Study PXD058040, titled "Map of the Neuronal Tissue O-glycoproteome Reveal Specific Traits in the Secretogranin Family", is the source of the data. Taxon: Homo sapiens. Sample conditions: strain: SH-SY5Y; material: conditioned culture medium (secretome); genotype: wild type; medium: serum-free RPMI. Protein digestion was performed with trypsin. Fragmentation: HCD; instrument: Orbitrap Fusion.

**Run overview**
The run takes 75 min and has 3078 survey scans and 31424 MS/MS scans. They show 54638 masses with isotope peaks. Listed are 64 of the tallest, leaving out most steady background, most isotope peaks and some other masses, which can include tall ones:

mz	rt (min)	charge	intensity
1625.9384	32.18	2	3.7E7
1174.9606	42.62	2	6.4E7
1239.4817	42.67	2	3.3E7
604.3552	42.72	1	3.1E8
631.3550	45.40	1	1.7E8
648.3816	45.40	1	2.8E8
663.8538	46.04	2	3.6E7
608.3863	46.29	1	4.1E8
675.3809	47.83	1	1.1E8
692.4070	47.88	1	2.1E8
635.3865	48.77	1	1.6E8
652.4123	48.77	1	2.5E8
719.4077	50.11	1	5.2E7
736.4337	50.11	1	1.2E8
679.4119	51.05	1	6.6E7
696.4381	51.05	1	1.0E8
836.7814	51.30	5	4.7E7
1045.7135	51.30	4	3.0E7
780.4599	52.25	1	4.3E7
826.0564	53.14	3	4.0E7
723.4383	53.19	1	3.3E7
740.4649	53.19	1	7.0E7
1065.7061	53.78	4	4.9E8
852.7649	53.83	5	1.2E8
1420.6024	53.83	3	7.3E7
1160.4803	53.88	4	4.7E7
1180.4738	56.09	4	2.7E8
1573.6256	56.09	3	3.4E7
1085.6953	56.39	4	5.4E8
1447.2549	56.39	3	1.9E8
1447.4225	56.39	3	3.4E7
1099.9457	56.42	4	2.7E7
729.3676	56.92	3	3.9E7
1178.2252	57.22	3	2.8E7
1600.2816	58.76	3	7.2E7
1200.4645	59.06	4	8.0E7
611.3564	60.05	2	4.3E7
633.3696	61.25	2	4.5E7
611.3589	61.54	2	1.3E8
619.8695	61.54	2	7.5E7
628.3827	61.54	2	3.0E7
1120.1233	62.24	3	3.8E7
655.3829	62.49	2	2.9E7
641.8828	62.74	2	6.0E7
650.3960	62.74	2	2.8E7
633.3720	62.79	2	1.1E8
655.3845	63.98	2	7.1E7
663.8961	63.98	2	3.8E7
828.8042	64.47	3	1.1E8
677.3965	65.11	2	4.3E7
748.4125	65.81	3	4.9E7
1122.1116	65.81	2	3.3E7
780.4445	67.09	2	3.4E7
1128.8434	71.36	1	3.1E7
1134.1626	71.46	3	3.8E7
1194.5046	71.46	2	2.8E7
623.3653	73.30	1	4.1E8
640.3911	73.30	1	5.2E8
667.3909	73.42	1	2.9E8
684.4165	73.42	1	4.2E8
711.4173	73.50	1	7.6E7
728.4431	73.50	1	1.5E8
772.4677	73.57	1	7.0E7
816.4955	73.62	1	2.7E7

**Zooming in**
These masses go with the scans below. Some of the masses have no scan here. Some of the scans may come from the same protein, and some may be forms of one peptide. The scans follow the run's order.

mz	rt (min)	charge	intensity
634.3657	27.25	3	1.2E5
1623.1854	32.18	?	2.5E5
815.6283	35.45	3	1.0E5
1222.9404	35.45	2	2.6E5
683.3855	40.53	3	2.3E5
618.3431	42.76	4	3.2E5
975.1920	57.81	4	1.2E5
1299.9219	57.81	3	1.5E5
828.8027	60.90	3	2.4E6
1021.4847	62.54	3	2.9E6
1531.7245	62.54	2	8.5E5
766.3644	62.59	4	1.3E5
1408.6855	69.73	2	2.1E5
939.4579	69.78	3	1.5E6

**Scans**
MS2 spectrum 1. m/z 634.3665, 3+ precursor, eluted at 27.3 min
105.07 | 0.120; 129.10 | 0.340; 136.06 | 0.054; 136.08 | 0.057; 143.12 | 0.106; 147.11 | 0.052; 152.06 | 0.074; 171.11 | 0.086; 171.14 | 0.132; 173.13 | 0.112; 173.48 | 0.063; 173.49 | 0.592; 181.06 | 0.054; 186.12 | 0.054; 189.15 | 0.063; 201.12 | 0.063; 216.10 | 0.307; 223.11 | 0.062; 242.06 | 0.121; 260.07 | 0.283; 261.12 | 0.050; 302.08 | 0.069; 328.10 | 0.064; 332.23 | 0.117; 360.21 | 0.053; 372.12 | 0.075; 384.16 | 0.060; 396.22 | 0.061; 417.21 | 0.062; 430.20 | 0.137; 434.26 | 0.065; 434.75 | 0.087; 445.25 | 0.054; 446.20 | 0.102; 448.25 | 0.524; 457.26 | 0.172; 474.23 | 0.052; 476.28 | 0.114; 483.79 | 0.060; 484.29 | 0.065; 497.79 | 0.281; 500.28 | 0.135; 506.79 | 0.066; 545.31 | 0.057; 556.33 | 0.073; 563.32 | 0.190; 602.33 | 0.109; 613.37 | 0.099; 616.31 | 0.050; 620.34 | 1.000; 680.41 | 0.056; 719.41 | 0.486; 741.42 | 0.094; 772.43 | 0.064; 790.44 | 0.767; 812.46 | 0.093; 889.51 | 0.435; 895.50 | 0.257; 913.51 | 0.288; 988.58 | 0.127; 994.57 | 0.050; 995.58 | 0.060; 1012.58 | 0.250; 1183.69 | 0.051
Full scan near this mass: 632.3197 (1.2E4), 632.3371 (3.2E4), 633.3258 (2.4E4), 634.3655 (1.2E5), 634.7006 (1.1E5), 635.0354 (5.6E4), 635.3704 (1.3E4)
Best match: SQGKVLQATVVAVGSGSKGK
Certainty: 99%
Other possibilities: -
From: 10 kDa heat shock protein, mitochondrial (HSPE1, P61604)
Peak assignments: y7 = 620.34, y9 = 790.44, b9-18(2+) = 448.25, y8 = 719.41, y10 = 889.51, y1-18 = 129.10, b2 = 216.10, b9 = 913.51, b10-18(2+) = 497.79, b9-18 = 895.50, b10 = 1012.58, y6 = 563.32, b9(2+) = 457.26, b5 = 500.28, y11 = 988.58, y3 = 332.23, y5 = 476.28, internal-TV-28 = 173.13, y7-18 = 602.33, internal-VA-28 = 143.12, b6 = 613.37, b7 = 741.42, b8 = 812.46, internal-VA = 171.11, b11(2+) = 556.33, b10(2+) = 506.79, y9-18 = 772.43, internal-TV = 201.12, b10-18 M+1 = 995.58, y2-18 = 186.12, y8(2+) = 360.21, y1 = 147.11, b10-18 = 994.57

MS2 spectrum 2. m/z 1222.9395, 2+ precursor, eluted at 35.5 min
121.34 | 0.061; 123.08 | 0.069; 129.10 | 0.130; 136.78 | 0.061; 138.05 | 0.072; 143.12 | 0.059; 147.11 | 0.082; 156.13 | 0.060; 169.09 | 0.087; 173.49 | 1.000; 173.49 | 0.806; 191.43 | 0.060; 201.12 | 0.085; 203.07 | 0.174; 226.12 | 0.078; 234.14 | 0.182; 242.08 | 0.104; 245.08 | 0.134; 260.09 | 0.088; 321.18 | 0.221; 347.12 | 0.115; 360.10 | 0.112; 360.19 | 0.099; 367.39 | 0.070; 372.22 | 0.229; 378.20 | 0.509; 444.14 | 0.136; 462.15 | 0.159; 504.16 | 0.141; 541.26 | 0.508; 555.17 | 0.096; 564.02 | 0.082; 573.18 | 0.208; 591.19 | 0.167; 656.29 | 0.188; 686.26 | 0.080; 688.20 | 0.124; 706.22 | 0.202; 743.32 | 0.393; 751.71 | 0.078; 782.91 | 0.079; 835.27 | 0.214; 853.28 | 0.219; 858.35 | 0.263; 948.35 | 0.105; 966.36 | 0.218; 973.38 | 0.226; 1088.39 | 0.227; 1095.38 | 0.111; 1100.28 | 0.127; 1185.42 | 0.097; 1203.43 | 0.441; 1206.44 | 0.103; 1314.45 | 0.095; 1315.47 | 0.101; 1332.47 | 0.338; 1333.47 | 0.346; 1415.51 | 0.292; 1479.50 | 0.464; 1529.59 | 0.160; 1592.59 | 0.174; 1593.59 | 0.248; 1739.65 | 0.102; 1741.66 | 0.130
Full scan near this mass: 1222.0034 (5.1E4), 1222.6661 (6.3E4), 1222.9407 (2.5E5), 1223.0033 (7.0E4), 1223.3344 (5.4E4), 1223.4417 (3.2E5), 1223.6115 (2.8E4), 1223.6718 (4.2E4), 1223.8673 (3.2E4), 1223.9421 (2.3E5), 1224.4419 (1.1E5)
Best match: DSGSDEDFLM(+15.99)EDDDDSDYGSSK
Certainty: 99%
Other possibilities: -
From: Nuclear ubiquitous casein and cyclin-dependent kinase substrate 1 (NUCKS1, Q9H1E3)
Peak assignments: y4 = 378.20, y5 = 541.26, y13 = 1479.50, y11 = 1203.43, y7 = 743.32, y12 M+1 = 1333.47, y12 = 1332.47, y13-64 = 1415.51, y8 = 858.35, y14 M+1 = 1593.59, y10 = 1088.39, y9 = 973.38, y3 = 321.18, b8 = 853.28, b9 = 966.36, b8-18 = 835.27, b6-18 = 573.18, b7 = 706.22, y6 = 656.29, y2 = 234.14, b2 = 203.07, y14 = 1592.59, b6 = 591.19, b5 = 462.15, b5-18 = 444.14, internal-DE = 245.08, y1-18 = 129.10, b7-18 = 688.20, b4 = 347.12, internal-DED = 360.10, b10-18 = 1095.38, b9-18 = 948.35, b3-18 = 242.08, y15 = 1739.65, y4-18 = 360.19, y11-18 = 1185.42, y12-18 = 1314.45, b3 = 260.09, y1 = 147.11

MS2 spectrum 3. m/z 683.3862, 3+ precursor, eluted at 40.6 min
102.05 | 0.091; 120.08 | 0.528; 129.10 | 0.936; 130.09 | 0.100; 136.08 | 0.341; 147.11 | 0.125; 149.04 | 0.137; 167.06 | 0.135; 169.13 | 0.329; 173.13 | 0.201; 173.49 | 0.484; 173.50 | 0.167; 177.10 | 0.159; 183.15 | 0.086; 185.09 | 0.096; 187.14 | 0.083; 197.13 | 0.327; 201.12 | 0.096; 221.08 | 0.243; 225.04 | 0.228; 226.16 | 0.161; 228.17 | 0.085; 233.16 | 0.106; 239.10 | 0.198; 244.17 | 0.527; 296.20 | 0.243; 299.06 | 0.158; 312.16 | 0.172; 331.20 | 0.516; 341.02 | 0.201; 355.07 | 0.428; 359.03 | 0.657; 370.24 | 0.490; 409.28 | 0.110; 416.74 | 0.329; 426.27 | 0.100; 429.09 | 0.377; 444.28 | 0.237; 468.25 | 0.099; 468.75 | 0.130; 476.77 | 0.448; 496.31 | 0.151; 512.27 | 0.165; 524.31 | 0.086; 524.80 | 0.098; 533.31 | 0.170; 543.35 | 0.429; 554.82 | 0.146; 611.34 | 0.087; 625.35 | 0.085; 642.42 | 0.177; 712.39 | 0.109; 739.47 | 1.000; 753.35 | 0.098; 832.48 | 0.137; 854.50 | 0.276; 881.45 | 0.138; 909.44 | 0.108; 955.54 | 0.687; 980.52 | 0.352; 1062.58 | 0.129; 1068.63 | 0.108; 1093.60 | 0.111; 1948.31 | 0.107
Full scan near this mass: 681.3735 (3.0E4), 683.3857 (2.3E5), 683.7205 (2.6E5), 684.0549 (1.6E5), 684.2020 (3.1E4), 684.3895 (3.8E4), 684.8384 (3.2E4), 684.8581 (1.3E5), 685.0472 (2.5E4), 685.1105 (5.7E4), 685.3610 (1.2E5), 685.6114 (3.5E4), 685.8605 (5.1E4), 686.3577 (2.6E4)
Best match: VKKYEQGFITDPVVLSPK
Certainty: 99%
Other possibilities: -
From: Inosine-5'-monophosphate dehydrogenase 2 (IMPDH2, P12268)
Peak assignments: y7 = 739.47, y1-18 = 129.10, y9 = 955.54, immonium F = 120.08, y2 = 244.17, y3 = 331.20, y7(2+) = 370.24, y5 = 543.35, b8 = 980.52, immonium Y = 136.08, y8 = 854.50, internal-PVV = 296.20, y4 = 444.28, y6 = 642.42, internal-DPV = 312.16, y2-18 = 226.16, internal-PVVLS = 496.31, y1 = 147.11, b9 = 1093.60, internal-PVVL = 409.28, y10 = 1068.63, y1-17 = 130.09, y4-18 = 426.27, immonium E = 102.05, b2 = 228.17

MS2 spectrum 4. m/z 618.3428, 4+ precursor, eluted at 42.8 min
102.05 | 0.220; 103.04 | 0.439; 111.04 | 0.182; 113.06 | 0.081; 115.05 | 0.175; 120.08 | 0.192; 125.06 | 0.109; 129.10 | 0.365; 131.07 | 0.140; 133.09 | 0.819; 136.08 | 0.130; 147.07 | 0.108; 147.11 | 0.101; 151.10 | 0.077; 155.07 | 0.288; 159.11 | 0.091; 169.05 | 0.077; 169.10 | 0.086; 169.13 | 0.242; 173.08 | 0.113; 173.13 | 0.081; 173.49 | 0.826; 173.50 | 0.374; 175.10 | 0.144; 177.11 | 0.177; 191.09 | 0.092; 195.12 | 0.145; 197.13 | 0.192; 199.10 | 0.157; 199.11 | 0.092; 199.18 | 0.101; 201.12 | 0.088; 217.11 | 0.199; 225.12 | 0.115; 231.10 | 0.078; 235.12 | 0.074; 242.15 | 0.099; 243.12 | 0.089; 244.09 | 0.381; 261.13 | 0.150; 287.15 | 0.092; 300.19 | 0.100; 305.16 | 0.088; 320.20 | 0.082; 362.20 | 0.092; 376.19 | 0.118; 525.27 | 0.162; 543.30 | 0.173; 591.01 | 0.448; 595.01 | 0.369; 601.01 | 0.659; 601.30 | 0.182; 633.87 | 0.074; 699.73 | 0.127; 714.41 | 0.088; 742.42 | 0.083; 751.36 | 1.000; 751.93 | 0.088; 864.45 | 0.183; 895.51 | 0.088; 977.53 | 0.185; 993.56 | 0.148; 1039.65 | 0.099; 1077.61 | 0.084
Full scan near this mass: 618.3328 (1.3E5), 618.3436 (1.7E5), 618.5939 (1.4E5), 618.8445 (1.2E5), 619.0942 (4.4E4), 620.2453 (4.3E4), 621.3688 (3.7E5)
Best match: GGEIQPVSVKVGDKVLLPEYGGTK
Certainty: 90%
Other possibilities: -
From: 10 kDa heat shock protein, mitochondrial (HSPE1, P61604)
Peak assignments: y7 = 751.36, b3 = 244.09, y1-18 = 129.10, immonium E = 102.05, y9 = 977.53, y8 = 864.45, b2 = 115.05, y5 = 525.27, y19(2+) = 993.56, immonium Y = 136.08, y7(2+) = 376.19, y1 = 147.11, y4 = 362.20, y17(2+) = 895.51

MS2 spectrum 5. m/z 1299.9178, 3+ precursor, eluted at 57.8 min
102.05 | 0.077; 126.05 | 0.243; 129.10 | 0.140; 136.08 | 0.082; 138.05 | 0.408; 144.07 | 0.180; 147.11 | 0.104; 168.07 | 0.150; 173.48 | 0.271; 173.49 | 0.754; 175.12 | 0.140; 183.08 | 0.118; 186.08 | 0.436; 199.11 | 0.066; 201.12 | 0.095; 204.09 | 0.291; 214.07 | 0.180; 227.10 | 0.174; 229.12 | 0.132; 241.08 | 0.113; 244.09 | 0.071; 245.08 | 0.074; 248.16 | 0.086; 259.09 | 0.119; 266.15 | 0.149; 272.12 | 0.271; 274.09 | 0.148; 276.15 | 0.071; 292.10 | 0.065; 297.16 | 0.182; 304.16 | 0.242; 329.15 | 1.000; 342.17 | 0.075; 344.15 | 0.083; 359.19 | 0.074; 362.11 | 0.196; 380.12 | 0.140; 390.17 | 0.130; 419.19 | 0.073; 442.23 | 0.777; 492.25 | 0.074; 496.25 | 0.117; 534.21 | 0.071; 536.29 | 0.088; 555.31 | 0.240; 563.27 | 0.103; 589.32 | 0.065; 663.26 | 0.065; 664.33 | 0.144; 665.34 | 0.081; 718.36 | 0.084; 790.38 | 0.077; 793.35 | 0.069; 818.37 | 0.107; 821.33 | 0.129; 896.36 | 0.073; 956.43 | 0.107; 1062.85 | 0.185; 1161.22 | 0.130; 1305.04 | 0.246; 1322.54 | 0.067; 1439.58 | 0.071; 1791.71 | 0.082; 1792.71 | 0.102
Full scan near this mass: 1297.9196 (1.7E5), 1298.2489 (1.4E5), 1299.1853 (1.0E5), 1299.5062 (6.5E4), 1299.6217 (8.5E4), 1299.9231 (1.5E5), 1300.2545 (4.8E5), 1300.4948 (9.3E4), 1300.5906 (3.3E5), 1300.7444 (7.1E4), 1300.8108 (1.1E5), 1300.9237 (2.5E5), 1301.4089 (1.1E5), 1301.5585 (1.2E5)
Best match: (+42.01)-SAAGLLAPAPAQAGAPPAPEYYPEEDEELESAEDDER
Certainty: 90%
Other possibilities: -
From: Sin3 histone deacetylase corepressor complex component SDS3 (SUDS3, Q9H7L9)
Peak assignments: b4 = 329.15, b5 = 442.23, b3 = 272.12, y22(2+) = 1305.04, y2 = 304.16, b6 = 555.31, internal-PAQ = 297.16, internal-PAP = 266.15, y1 = 175.12, internal-PEY = 390.17, y7 = 821.33, b2-18 = 183.08, internal-PAQAGA = 496.25, y15 M+1 = 1792.71, internal-PAPAQA = 536.29, immonium Y = 136.08, y15 = 1791.71, a1 = 102.05, internal-PPAPE = 492.25, y3 = 419.19, y15(2+) = 896.36, y4 = 534.21, y5 = 663.26

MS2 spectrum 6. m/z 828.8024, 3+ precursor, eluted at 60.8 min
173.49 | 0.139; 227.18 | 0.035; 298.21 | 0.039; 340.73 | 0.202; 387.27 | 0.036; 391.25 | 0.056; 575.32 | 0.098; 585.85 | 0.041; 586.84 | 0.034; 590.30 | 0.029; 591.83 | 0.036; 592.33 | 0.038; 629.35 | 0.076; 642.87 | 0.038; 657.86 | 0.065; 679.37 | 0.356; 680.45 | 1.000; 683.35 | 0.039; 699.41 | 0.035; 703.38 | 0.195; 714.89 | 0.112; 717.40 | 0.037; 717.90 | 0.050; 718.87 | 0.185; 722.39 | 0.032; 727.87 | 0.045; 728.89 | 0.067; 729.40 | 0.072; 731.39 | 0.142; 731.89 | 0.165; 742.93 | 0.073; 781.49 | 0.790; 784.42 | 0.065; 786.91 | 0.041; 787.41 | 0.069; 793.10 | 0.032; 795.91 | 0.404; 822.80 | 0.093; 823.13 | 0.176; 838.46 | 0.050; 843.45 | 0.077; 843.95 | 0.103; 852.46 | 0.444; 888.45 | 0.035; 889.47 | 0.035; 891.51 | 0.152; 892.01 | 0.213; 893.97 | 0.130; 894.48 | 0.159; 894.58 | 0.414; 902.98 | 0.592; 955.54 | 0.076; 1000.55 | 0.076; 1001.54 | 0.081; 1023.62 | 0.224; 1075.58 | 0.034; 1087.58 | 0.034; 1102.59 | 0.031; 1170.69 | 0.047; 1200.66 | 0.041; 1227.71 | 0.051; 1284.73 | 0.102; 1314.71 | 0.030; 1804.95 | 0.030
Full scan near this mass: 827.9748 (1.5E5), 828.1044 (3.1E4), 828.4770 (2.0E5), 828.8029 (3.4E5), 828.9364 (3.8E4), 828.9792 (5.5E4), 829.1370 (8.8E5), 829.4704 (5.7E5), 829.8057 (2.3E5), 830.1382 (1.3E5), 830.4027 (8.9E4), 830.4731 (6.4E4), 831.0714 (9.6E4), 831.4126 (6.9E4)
Best match: DGRM(+15.99)LIKLLEVLSGEMLPKPTK
Certainty: 60%
Other possibilities: -
From: Spectrin beta chain, erythrocytic (SPTB, P11277), if the peptide is right
Peak assignments: y16(2+) = 892.01, parent-17(3+) = 823.13, y13(2+) = 714.89, b11 = 1284.73, parent-18(3+) = 822.80, y9 = 1000.55, b13(2+) = 742.93, y11 = 1200.66, b11(2+) = 642.87, y11-18(2+) M+1 = 592.33, y11-18(2+) = 591.83, b12(2+) = 699.41, y10 = 1087.58

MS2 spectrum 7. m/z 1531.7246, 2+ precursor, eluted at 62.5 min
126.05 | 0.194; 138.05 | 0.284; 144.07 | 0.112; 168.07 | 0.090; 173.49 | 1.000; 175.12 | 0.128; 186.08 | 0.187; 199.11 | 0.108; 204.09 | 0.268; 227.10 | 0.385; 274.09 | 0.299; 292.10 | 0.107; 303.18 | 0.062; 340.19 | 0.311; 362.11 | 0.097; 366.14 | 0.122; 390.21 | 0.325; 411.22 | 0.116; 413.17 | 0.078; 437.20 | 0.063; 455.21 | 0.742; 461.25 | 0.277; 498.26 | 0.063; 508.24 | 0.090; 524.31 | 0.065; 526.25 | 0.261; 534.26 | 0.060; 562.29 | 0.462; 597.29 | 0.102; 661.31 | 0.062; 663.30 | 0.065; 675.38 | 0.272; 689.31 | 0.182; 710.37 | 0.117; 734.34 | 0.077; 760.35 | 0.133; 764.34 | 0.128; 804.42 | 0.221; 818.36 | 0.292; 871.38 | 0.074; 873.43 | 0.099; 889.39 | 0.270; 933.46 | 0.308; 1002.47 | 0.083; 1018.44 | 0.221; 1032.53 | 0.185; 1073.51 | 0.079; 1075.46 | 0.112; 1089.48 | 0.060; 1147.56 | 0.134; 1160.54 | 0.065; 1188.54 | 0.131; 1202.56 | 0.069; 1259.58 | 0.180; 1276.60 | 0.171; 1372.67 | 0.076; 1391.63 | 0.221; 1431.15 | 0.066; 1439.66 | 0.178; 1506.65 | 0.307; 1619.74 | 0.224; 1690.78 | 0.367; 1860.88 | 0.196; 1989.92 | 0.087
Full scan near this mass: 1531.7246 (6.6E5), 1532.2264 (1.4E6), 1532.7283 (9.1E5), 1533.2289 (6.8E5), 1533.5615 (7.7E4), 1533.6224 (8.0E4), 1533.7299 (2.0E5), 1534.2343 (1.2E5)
Best match: AIPELDAYEAEGLALDDEDVEELTASQR
Certainty: 99%
Other possibilities: -
From: DNA replication licensing factor MCM2 (MCM2, P49736)
Peak assignments: internal-PELD = 455.21, y5 = 562.29, internal-PE = 227.10, y15 = 1690.78, y3 = 390.21, internal-IPE = 340.19, y8 = 933.46, y13 = 1506.65, y4 = 461.25, y6 = 675.38, internal-PELDA = 526.25, y14 = 1619.74, y12 = 1391.63, y7 = 804.42, y17 = 1860.88, y9 = 1032.53, internal-PELDAY = 689.31, b12 = 1259.58, y26(2+) = 1439.66, y11 = 1276.60, y10 = 1147.56, y1 = 175.12, b7 = 710.37, b4 = 411.22, internal-PE-28 = 199.11, b8 = 873.43, y18 = 1989.92, b9 = 1002.47, b10 = 1073.51, b13 = 1372.67, b11 = 1202.56, y26-17(2+) = 1431.15, b5 = 524.31, y2 = 303.18

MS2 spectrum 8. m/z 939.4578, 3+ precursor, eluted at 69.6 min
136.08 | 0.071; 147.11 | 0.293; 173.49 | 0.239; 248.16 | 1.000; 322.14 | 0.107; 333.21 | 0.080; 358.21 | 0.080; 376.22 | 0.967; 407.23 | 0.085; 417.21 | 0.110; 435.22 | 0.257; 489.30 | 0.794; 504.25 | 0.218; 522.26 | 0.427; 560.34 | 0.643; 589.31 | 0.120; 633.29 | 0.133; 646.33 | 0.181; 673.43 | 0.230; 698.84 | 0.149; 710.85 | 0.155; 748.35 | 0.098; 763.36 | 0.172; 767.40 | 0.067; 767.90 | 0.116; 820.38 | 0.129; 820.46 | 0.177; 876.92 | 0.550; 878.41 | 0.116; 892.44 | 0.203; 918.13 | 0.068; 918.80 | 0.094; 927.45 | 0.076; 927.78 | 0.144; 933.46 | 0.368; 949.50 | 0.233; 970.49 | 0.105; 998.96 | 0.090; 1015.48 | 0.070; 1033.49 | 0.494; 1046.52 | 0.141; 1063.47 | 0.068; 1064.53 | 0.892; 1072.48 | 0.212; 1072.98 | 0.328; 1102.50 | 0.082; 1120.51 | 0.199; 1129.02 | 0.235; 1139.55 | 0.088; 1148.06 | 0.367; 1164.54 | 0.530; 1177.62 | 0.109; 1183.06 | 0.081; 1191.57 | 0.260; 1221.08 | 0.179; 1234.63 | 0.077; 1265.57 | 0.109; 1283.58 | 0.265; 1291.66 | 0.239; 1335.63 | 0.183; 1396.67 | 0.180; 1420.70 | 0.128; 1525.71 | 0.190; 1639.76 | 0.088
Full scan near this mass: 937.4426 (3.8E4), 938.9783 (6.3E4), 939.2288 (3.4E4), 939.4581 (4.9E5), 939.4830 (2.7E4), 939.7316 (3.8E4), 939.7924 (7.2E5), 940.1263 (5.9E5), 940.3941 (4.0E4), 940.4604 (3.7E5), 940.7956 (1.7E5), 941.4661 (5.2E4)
Best match: YGTISPEEGVSYLENLDEM(+15.99)IALQTK
Certainty: 99%
Other possibilities: -
From: Secretogranin-3 (SCG3, Q8WXD2)
Peak assignments: y2 = 248.16, y3 = 376.22, y9 = 1064.53, y4 = 489.30, y5 = 560.34, b10 = 1033.49, b5 = 522.26, parent-18(3+) = 933.46, y20(2+) = 1148.06, y1 = 147.11, b12 = 1283.58, y21(2+) = 1191.57, b4 = 435.22, y11 = 1291.66, y8 = 949.50, y6 = 673.43, b5-18 = 504.25, y15(2+) = 892.44, b11 = 1120.51, b14 = 1525.71, y11(2+) = 646.33, b13 = 1396.67, y7 = 820.46, y12(2+) = 710.85, y9-18 = 1046.52, y12 = 1420.70, y10(2+) = 589.31, y13(2+) M+1 = 767.90, b4-18 = 417.21, b12-18 = 1265.57, y10 = 1177.62, b3 = 322.14, y17(2+) = 970.49, b7 = 748.35, y20-17(2+) = 1139.55, b15 = 1639.76, a4 = 407.23, b11-18 = 1102.50, y21-17(2+) = 1183.06, y3-18 = 358.21, immonium Y = 136.08, b10-18 = 1015.48, parent-64(3+) = 918.13, y13(2+) = 767.40

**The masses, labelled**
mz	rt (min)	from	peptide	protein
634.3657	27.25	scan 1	SQGKVLQATVVAVGSGSKGK	HSPE1
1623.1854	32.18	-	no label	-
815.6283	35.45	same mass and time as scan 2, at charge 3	DSGSDEDFLM(+15.99)EDDDDSDYGSSK	NUCKS1
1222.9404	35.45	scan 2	DSGSDEDFLM(+15.99)EDDDDSDYGSSK	NUCKS1
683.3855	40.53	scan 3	VKKYEQGFITDPVVLSPK	IMPDH2
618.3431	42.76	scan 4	GGEIQPVSVKVGDKVLLPEYGGTK	HSPE1
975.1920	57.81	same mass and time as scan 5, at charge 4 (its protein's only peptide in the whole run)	(+42.01)-SAAGLLAPAPAQAGAPPAPEYYPEEDEELESAEDDER	SUDS3 (rests on one peptide)
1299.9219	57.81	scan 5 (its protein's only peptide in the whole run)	(+42.01)-SAAGLLAPAPAQAGAPPAPEYYPEEDEELESAEDDER	SUDS3 (rests on one peptide)
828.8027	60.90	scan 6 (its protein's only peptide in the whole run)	DGRM(+15.99)LIKLLEVLSGEMLPKPTK (uncertain)	SPTB, if the peptide is right (rests on one peptide)
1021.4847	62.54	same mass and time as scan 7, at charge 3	AIPELDAYEAEGLALDDEDVEELTASQR	MCM2
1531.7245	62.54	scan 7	AIPELDAYEAEGLALDDEDVEELTASQR	MCM2
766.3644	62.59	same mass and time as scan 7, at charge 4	AIPELDAYEAEGLALDDEDVEELTASQR	MCM2
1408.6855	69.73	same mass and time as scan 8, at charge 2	YGTISPEEGVSYLENLDEM(+15.99)IALQTK	SCG3
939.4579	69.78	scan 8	YGTISPEEGVSYLENLDEM(+15.99)IALQTK	SCG3

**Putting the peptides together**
- Scans 1 and 4: 2 peptides of 10 kDa heat shock protein, mitochondrial (HSPE1, P61604). These scans cover residues 37-80 of its 102 residues.